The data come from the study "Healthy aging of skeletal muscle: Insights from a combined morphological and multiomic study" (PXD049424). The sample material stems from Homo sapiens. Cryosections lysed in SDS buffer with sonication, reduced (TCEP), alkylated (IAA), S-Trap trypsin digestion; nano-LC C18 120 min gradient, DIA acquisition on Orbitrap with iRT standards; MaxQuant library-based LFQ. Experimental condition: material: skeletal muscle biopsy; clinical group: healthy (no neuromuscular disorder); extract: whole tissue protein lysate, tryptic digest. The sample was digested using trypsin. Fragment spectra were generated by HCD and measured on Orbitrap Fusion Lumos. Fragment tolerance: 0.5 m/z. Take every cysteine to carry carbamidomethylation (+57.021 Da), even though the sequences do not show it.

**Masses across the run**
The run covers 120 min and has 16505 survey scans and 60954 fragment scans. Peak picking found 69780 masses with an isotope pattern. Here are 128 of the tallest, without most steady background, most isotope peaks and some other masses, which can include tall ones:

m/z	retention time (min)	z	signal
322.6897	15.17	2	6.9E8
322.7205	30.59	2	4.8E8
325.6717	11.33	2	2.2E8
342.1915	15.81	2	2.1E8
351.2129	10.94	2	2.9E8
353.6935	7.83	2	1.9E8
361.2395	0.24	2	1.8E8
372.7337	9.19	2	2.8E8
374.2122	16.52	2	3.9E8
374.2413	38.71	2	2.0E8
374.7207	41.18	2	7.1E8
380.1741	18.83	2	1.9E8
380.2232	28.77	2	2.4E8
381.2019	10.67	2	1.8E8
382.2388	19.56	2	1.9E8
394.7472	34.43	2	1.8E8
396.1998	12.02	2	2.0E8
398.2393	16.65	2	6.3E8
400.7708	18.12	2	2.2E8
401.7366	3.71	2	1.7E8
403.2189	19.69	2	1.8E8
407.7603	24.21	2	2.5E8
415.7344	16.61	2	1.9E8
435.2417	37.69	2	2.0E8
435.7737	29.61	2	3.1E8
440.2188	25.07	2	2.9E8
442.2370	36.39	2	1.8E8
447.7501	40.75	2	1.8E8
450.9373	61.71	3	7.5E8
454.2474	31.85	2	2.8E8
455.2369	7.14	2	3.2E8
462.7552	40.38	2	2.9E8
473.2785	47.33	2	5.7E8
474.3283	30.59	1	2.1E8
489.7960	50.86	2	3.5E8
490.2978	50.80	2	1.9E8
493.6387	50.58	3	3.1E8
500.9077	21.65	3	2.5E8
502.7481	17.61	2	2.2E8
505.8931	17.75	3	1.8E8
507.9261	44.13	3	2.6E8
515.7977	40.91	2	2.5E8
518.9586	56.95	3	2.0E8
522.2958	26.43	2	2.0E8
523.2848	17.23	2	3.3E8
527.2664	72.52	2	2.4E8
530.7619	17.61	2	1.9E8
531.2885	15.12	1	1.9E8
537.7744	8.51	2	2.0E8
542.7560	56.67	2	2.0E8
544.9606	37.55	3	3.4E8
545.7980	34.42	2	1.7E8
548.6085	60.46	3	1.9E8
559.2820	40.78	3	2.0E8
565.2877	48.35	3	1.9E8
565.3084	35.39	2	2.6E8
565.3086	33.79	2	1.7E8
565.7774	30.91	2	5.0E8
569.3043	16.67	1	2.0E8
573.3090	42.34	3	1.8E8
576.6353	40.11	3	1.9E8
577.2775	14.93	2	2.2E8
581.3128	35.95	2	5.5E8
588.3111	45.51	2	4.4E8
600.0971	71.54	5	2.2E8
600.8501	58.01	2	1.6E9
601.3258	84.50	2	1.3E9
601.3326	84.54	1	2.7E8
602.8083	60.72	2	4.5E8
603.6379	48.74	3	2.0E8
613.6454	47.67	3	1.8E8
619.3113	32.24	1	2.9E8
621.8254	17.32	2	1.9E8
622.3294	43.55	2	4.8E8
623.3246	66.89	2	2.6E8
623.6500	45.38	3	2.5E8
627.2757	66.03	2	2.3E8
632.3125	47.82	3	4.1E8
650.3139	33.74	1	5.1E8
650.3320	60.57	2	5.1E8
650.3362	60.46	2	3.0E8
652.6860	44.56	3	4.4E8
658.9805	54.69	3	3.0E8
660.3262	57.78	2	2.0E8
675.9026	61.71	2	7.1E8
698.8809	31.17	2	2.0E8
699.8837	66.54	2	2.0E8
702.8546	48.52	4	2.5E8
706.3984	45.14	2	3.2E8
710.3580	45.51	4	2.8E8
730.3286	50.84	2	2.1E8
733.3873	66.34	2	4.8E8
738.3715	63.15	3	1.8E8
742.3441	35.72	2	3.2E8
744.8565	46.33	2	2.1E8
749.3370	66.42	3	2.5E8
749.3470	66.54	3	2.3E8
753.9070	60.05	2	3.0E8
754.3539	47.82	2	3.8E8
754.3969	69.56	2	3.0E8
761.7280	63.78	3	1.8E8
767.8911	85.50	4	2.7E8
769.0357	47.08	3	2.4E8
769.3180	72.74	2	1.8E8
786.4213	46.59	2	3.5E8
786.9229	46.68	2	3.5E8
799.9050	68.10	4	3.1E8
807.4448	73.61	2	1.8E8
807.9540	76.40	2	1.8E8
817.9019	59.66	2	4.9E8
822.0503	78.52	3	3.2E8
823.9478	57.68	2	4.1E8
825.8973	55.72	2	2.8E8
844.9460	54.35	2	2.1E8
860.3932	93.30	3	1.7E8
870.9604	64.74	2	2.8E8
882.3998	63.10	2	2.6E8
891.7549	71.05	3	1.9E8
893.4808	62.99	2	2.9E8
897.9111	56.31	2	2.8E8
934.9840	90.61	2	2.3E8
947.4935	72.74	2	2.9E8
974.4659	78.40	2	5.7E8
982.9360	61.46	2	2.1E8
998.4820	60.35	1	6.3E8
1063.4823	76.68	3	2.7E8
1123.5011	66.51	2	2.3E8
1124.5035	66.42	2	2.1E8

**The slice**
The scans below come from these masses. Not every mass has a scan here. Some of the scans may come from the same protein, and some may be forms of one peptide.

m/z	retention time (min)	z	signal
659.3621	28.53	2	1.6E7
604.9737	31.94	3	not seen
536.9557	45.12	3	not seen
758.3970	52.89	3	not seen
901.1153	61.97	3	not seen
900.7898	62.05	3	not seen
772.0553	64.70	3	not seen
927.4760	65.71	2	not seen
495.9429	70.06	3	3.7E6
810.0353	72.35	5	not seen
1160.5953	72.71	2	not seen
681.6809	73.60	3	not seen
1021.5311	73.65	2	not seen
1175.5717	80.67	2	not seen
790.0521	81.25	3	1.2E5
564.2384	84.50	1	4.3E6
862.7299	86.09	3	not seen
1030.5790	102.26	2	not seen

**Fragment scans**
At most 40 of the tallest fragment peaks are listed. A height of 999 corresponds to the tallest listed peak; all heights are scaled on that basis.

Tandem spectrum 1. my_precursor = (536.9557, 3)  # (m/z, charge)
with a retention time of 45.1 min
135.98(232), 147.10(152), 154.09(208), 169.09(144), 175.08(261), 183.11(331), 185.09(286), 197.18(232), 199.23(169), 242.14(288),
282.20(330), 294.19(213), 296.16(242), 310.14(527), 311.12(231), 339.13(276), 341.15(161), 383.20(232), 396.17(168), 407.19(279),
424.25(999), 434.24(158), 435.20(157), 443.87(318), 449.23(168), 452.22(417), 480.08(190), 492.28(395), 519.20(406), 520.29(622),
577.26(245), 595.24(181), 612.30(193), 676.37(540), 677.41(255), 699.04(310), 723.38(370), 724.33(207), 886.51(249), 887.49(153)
Peak annotations:
* 147.10 = y1
* 676.37 = y6
* 886.51 = y8
* 443.87 = y8 2+
* 197.18 = b2
* 383.20 = b4
* 595.24 = b6
* 723.38 = b7
* 294.19 = b3-H2O
* 169.09 = a2
* 452.22 = a5
* 577.26 = y5 or b6-H2O
* 677.41 = y6 13C
* 724.33 = b7 13C
* 887.49 = y8 13C
Peptide matches:
#1 VPDAPDQPIVTEVTK, 99%

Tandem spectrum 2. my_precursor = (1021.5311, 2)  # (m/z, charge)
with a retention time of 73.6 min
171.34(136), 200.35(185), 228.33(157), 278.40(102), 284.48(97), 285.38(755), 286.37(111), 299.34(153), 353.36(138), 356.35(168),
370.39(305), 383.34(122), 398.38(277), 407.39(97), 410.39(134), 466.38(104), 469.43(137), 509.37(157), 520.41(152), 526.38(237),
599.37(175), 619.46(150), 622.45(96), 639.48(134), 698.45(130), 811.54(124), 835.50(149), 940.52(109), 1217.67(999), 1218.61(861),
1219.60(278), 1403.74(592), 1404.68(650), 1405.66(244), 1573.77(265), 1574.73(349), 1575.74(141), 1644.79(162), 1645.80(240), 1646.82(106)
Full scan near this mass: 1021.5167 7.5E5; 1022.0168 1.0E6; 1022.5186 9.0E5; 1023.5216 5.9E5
Peak annotations:
* 278.40 = y2
* 407.39 = y3
* 520.41 = y4
* 619.46 = y5
* 835.50 = y7
* 1217.67 = y11
* 1403.74 = y13
* 1573.77 = y15
* 1644.79 = y16
* 171.34 = b2
* 285.38 = b3
* 398.38 = b4
* 469.43 = b5
* 526.38 = b6
* 639.48 = b7
* 509.37 = b6-NH3
* 622.45 = b7-NH3
* 370.39 = a4
* 1218.61 = y11 13C
* 1404.68 = y13 13C
Peptide matches:
#1 AVNIAGIGEPGEVTDVIEMK, 99%

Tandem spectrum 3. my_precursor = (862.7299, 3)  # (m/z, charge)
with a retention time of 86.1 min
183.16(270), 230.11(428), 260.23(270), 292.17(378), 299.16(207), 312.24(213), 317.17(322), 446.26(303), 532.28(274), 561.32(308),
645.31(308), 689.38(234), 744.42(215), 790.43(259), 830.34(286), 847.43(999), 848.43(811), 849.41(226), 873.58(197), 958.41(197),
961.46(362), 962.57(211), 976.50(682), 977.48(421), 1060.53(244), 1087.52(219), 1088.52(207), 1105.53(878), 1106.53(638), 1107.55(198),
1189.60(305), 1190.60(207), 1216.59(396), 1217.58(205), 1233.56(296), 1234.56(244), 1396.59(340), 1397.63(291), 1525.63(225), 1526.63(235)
Peak annotations:
* 260.23 = y2
* 446.26 = y3
* 561.32 = y4
* 689.38 = y5
* 790.43 = y6
* 847.43 = y7
* 976.50 = y8
* 1105.53 = y9
* 1233.56 = y10
* 1396.59 = y11
* 1525.63 = y12
* 230.11 = b3
* 317.17 = b4
* 961.46 = b10
* 1060.53 = b11
* 1189.60 = b12
* 958.41 = y8-H2O
* 1087.52 = y9-H2O
* 1216.59 = y10-NH3
* 299.16 = b4-H2O
* 830.34 = b9-H2O
* 962.57 = b10 13C
* 977.48 = y8 13C
* 1106.53 = y9 13C
* 1190.60 = b12 13C
* 1217.58 = y10-NH3 13C
* 1234.56 = y10 13C
* 1397.63 = y11 13C
* 1526.63 = y12 13C
Peptide matches:
#1 DGGSPITGYLVEYQEEGTQDWIK selected as M+1, 55%
#2 DGGSPITGYLVEYQ(deam)EEGTQDWIK, 30%

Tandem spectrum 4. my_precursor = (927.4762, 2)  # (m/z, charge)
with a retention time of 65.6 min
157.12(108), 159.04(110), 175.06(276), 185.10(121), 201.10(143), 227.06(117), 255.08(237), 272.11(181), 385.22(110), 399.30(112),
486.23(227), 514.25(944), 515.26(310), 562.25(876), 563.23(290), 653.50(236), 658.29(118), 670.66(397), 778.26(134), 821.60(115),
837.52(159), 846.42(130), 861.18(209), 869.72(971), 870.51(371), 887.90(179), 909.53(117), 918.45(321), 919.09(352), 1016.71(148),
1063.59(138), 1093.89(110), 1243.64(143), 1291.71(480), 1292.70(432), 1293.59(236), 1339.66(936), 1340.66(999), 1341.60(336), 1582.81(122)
Peak annotations: nothing assigned
Peptide matches: no confident match

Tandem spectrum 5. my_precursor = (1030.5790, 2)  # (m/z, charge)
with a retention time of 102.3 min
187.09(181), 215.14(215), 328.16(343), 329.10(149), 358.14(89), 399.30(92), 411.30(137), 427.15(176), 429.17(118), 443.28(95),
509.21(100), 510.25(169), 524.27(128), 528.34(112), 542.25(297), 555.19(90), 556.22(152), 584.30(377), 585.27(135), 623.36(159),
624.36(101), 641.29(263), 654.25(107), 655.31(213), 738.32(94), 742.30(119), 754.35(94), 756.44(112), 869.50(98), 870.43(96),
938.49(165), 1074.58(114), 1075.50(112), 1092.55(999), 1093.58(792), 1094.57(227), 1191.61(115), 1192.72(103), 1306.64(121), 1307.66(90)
Peak annotations:
* 584.30 = y5
* 742.30 = y7
* 938.49 = y9
* 1092.55 = y11
* 1191.61 = y12
* 1306.64 = y13
* 215.14 = b2
* 328.16 = b3
* 427.15 = b4
* 542.25 = b5
* 641.29 = b6
* 754.35 = b7
* 869.50 = b8
* 1074.58 = y11-H2O
* 524.27 = b5-H2O
* 623.36 = b6-H2O
* 187.09 = a2
* 399.30 = a4
* 585.27 = y5 13C
* 1093.58 = y11 13C
* 1192.72 = y12 13C
* 1307.66 = y13 13C
Peptide matches:
#1 TIIVDVLDVPGPVGTPFLAH, 99%

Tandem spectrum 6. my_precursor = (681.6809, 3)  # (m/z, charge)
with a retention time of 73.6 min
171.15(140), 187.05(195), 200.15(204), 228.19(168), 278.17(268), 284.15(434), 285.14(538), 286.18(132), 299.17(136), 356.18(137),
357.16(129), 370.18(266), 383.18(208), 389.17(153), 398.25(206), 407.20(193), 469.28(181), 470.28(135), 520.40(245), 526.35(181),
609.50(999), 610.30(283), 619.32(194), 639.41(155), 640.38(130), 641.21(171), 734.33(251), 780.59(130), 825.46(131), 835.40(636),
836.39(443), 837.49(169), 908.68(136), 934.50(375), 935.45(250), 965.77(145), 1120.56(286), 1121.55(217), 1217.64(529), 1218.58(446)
Peak annotations:
* 278.17 = y2
* 407.20 = y3
* 520.40 = y4
* 619.32 = y5
* 734.33 = y6
* 835.40 = y7
* 934.50 = y8
* 1120.56 = y10
* 1217.64 = y11
* 609.50 = y11 2+
* 171.15 = b2
* 285.14 = b3
* 398.25 = b4
* 469.28 = b5
* 526.35 = b6
* 639.41 = b7
* 825.46 = b9
* 389.17 = y3-H2O
* 836.39 = y7 13C
* 935.45 = y8 13C
* 1121.55 = y10 13C
* 1218.58 = y11 13C
Peptide matches:
#1 AVNIAGIGEPGEVTDVIEMK selected as M+1, 25%

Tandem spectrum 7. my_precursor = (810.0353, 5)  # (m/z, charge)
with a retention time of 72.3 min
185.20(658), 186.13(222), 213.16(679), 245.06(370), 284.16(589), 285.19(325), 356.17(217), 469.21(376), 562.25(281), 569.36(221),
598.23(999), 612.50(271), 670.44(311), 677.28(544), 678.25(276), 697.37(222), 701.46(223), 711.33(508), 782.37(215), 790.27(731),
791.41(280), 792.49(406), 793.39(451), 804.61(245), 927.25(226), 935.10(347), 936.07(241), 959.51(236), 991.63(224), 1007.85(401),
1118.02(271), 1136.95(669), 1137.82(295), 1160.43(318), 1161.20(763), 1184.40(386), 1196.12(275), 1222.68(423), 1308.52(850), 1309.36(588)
Peak annotations:
* 562.25 = y5
* 677.28 = y6
* 790.27 = y7
* 670.44 = y12 2+
* 1308.52 = y23 2+
* 1136.95 = y31 3+
* 1160.43 = y32 3+
* 213.16 = b2
* 284.16 = b3
* 185.20 = a2
* 927.25 = y16 2+ or b19 2+
* 1118.02 = b32-H2O 3+ or y30 3+
* 678.25 = y6 13C
* 791.41 = y7 13C
Peptide matches:
#1 VLAVNAAGESDPAHVPEPVLVKDRLEPPELILDANMAR, 90%

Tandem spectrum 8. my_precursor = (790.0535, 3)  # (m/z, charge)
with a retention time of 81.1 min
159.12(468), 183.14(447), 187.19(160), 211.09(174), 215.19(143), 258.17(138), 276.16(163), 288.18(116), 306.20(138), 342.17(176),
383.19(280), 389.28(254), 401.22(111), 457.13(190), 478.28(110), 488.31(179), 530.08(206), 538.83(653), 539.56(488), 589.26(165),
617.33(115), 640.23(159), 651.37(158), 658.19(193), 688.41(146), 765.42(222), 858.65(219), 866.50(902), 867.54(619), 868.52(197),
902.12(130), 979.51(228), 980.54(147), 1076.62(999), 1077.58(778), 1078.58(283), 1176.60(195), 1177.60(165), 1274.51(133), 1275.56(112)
Peak annotations:
* 276.16 = y2
* 389.28 = y3
* 488.31 = y4
* 651.37 = y5
* 765.42 = y6
* 866.50 = y7
* 979.51 = y8
* 1076.62 = y9
* 538.83 = y9 2+
* 215.19 = b2
* 401.22 = b3
* 258.17 = y2-H2O
* 902.12 = y17-H2O 2+
* 617.33 = b5-H2O
* 1274.51 = b12-H2O
* 187.19 = a2
* 383.19 = b3-H2O or y6 2+
* 159.12 = imm W
* 980.54 = y8 13C
* 1275.56 = b12-H2O 13C
Peptide matches:
#1 LTWFSPEDDGGSPITNYVIEK, 99%

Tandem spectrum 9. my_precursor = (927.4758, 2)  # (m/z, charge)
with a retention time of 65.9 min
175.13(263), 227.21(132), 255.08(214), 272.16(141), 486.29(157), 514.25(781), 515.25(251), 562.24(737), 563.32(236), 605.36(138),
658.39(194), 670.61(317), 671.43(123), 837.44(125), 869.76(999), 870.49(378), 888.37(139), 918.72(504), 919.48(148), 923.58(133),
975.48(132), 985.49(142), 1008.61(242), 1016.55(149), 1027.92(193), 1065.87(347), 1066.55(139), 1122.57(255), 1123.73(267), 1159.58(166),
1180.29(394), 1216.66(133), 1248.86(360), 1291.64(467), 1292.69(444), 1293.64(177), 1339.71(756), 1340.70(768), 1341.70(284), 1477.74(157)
Peak annotations:
* 175.13 = y1
* 562.24 = y5
* 1016.55 = y9
* 1339.71 = y12
* 670.61 = y12 2+
* 869.76 = y15 2+
* 272.16 = b2
* 514.25 = b4
* 837.44 = b7
* 1291.64 = b11
* 255.08 = b2-NH3
* 1159.58 = b10-NH3
* 486.29 = a4
* 515.25 = b4 13C
* 563.32 = y5 13C
* 1292.69 = b11 13C
* 1340.70 = y12 13C
Peptide matches:
#1 DRLEPPELILDANMAR selected as M+1, 30%
#2 DRLEPPELILDAN(deam)MAR, 15%

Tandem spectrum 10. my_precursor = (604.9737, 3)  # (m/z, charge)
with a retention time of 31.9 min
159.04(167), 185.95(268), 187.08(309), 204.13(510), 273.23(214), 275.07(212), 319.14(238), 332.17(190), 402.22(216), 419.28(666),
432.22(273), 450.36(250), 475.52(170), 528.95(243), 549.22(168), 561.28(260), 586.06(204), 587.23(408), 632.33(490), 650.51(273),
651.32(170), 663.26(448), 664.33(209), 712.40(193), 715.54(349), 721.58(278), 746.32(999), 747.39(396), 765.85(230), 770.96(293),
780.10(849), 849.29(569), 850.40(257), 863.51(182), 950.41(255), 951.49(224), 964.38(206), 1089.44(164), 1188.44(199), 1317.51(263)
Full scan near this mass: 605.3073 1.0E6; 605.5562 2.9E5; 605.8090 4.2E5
Peak annotations:
* 549.22 = y4
* 275.07 = y4 2+
* 663.26 = y5
* 849.29 = y6
* 950.41 = y7
* 721.58 = y12 2+
* 187.08 = b2
* 863.51 = b9
* 432.22 = b9 2+
* 964.38 = b10
* 712.40 = y12-H2O 2+
* 332.17 = b7 2+ or y5 2+
* 746.32 = b14-H2O 2+ or b8-H2O
* 159.04 = imm W
* 664.33 = y5 13C
* 850.40 = y6 13C
Peptide matches:
#1 VSGKPPPTVTWNMNER, 90%

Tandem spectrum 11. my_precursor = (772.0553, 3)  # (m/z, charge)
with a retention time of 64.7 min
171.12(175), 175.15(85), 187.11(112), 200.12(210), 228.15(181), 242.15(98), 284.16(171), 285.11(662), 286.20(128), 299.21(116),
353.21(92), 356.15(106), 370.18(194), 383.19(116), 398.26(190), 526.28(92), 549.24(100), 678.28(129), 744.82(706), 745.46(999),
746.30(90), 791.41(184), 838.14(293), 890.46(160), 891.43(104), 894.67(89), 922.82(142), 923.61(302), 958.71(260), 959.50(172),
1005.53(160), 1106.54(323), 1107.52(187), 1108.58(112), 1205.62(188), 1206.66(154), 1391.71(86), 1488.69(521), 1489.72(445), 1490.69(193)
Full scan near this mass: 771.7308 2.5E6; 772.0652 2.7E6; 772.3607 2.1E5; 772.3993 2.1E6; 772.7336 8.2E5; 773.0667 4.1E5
Peak annotations:
* 175.15 = y1
* 549.24 = y4
* 678.28 = y5
* 791.41 = y6
* 890.46 = y7
* 1005.53 = y8
* 1106.54 = y9
* 1205.62 = y10
* 1391.71 = y12
* 1488.69 = y13
* 744.82 = y13 2+
* 838.14 = y15 2+
* 894.67 = y16 2+
* 922.82 = y17 2+
* 958.71 = y18 2+
* 171.12 = b2
* 285.11 = b3
* 398.26 = b4
* 526.28 = b6
* 891.43 = y7 13C
* 1107.52 = y9 13C
* 1206.66 = y10 13C
* 1489.72 = y13 13C
Peptide matches:
#1 AVNIAGIGEPGEVTDVIEMKDR selected as M+1, 25%
#2 AVN(deam)IAGIGEPGEVTDVIEMKDR, 15%

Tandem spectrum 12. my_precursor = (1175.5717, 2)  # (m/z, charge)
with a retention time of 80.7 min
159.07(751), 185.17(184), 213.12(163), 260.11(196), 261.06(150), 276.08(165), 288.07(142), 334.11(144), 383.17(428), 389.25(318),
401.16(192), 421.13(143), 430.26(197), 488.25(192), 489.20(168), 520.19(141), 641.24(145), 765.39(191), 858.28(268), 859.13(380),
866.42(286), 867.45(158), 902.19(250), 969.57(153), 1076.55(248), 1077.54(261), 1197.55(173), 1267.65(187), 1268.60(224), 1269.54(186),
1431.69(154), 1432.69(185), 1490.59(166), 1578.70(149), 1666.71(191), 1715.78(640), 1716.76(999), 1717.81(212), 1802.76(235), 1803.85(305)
Peak annotations:
* 276.08 = y2
* 389.25 = y3
* 488.25 = y4
* 765.39 = y6
* 866.42 = y7
* 1076.55 = y9
* 1715.78 = y16
* 858.28 = y16 2+
* 1802.76 = y17
* 902.19 = y17 2+
* 401.16 = b3
* 383.17 = b3-H2O
* 520.19 = a4
* 159.07 = imm W
* 867.45 = y7 13C
* 1803.85 = y17 13C
Peptide matches:
#1 LTWFSPEDD(-h2o)GGSPITNYVIEK, 15%
#2 LTWFSPED(-h2o)DGGSPITNYVIEK, 10%
#3 LTWFSPE(-h2o)DDGGSPITNYVIEK, 5%

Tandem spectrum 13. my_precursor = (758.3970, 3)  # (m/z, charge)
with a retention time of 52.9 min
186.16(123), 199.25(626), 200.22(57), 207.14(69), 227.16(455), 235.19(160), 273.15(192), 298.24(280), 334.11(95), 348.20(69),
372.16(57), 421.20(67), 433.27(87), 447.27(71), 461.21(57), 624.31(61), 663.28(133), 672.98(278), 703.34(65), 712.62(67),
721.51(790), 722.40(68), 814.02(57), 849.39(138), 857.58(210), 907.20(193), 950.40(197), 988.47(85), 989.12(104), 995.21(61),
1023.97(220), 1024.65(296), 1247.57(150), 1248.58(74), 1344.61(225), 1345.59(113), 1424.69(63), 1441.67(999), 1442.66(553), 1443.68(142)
Against scan 10, this peptide measures about 460.27 Da heavier. Shared peaks include scan 10's y5, y6, y7 and y12 2+.
Peak annotations:
* 663.28 = y5
* 849.39 = y6
* 950.40 = y7
* 1247.57 = y10
* 624.31 = y10 2+
* 1344.61 = y11
* 672.98 = y11 2+
* 1441.67 = y12
* 721.51 = y12 2+
* 814.02 = y14 2+
* 857.58 = y15 2+
* 907.20 = y16 2+
* 988.47 = y17 2+
* 1023.97 = y18 2+
* 227.16 = b2
* 298.24 = b3
* 461.21 = b4
* 199.25 = a2
* 433.27 = a4
* 1248.58 = y10 13C
* 1345.59 = y11 13C
* 1442.66 = y12 13C
Peptide matches:
#1 IIAYVSGKPPPTVTWNMNER, 99%

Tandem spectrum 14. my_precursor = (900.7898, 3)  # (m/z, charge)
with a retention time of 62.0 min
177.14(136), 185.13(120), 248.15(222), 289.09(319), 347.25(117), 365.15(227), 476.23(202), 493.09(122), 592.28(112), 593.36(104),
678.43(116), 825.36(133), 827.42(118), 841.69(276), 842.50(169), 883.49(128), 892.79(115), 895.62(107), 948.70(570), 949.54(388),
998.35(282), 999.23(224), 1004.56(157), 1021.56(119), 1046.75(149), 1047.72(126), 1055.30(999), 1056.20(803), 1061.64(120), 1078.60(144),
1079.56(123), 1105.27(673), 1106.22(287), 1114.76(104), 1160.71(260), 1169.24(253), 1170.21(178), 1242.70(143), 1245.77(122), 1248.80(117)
Peak annotations:
* 248.15 = y2
* 347.25 = y3
* 476.23 = y4
* 825.36 = y7
* 1021.56 = y9
* 1078.60 = y10
* 841.69 = y16 2+
* 948.70 = y18 2+
* 998.35 = y19 2+
* 1055.30 = y20 2+
* 1248.80 = y23 2+
* 365.15 = b3
* 493.09 = b4
* 592.28 = b5
* 1004.56 = y9-NH3
* 177.14 = a2
* 1046.75 = b20-H2O 2+ or y20-NH3 2+
* 1079.56 = y10 13C
Peptide matches:
#1 GFCQVNVVDRPGPPVGPVSFDEVTK, 99%

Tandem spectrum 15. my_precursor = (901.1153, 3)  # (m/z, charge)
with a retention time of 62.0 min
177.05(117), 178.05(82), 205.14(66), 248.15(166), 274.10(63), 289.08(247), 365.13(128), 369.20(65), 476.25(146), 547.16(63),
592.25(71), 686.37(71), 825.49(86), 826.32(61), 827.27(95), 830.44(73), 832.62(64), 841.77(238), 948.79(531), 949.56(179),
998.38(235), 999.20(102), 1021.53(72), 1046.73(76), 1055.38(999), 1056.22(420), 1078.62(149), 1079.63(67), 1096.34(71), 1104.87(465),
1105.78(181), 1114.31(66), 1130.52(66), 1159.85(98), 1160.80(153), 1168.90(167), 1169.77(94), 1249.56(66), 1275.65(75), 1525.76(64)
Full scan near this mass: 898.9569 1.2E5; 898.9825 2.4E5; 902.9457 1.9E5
Compared with scan 14, the neutral mass is about 0.98 Da heavier. The peaks in common include scan 14's y4, y7, y9, y10, y16 2+, y18 2+, y19 2+ and y20 2+.
Peak annotations:
* 248.15 = y2
* 476.25 = y4
* 825.49 = y7
* 1021.53 = y9
* 1078.62 = y10
* 686.37 = y13 2+
* 1525.76 = y15
* 841.77 = y16 2+
* 948.79 = y18 2+
* 998.38 = y19 2+
* 1055.38 = y20 2+
* 1249.56 = y23 2+
* 205.14 = b2
* 365.13 = b3
* 592.25 = b5
* 1046.73 = y20-H2O 2+
* 827.27 = y23-H2O 3+
* 177.05 = a2
* 1104.87 = y21 2+ or b21-H2O 2+
* 1168.90 = y22 2+ or b22-H2O 2+
* 1079.63 = y10 13C
Peptide matches:
#1 GFCQVN(deam)VVDRPGPPVGPVSFDEVTK, 65%

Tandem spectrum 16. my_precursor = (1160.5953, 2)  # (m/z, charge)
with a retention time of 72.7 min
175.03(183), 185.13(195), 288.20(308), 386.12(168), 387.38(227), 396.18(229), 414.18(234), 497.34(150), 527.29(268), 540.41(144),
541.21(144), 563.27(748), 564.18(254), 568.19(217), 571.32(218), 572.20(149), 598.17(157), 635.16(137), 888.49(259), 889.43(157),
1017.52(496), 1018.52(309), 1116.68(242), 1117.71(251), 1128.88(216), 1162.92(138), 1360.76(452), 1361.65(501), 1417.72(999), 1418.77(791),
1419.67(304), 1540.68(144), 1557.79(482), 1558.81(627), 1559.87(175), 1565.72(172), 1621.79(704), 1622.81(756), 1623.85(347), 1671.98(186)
Peak annotations:
* 175.03 = y1
* 288.20 = y2
* 387.38 = y3
* 571.32 = y5
* 888.49 = y8
* 1017.52 = y9
* 1116.68 = y10
* 1360.76 = y12
* 1417.72 = y13
* 1621.79 = y15
* 185.13 = b2
* 568.19 = b6-H2O
* 889.43 = y8 13C
* 1018.52 = y9 13C
* 1418.77 = y13 13C
* 1622.81 = y15 13C
Peptide matches:
#1 IAAENSIGM(ox)GPFVETSEALVIR, 99%

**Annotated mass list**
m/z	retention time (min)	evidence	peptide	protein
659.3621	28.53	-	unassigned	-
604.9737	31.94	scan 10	VSGKPPPTVTWNMNER	TTN
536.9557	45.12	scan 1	VPDAPDQPIVTEVTK	TTN
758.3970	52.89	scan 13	IIAYVSGKPPPTVTWNMNER	TTN
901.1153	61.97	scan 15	GFCQVN(deam)VVDRPGPPVGPVSFDEVTK (uncertain)	TTN, if the peptide is right
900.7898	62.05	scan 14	GFCQVNVVDRPGPPVGPVSFDEVTK	TTN
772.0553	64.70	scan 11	AVNIAGIGEPGEVTDVIEMKDR selected as M+1 (only a guess)	TTN, if the peptide is right
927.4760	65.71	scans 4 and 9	DRLEPPELILDANMAR selected as M+1 (only a guess)	TTN, if the peptide is right
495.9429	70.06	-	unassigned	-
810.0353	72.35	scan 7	VLAVNAAGESDPAHVPEPVLVKDRLEPPELILDANMAR	TTN
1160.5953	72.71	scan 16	IAAENSIGM(ox)GPFVETSEALVIR	TTN
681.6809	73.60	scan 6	AVNIAGIGEPGEVTDVIEMK selected as M+1 (only a guess)	TTN, if the peptide is right
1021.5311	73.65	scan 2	AVNIAGIGEPGEVTDVIEMK	TTN
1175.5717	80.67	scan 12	LTWFSPEDD(-h2o)GGSPITNYVIEK (only a guess)	TTN, if the peptide is right
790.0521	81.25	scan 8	LTWFSPEDDGGSPITNYVIEK	TTN
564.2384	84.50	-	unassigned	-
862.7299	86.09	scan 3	DGGSPITGYLVEYQEEGTQDWIK selected as M+1 (modification uncertain)	TTN
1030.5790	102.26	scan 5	TIIVDVLDVPGPVGTPFLAH	TTN

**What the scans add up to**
- Scans 1, 2, 3, 5, 7, 8, 10, 13, 14 and 16: 10 peptides of Titin (TTN, Q8WZ42). These scans cover residues 17424-17443, 17471-17490, 17534-17553, 17562-17582, 17617-17638, 17829-17853, 17938-17952, 18116-18153 and 18363-18385 of its 34350 residues. Scans 6, 9, 11, 12 and 15 may belong here too.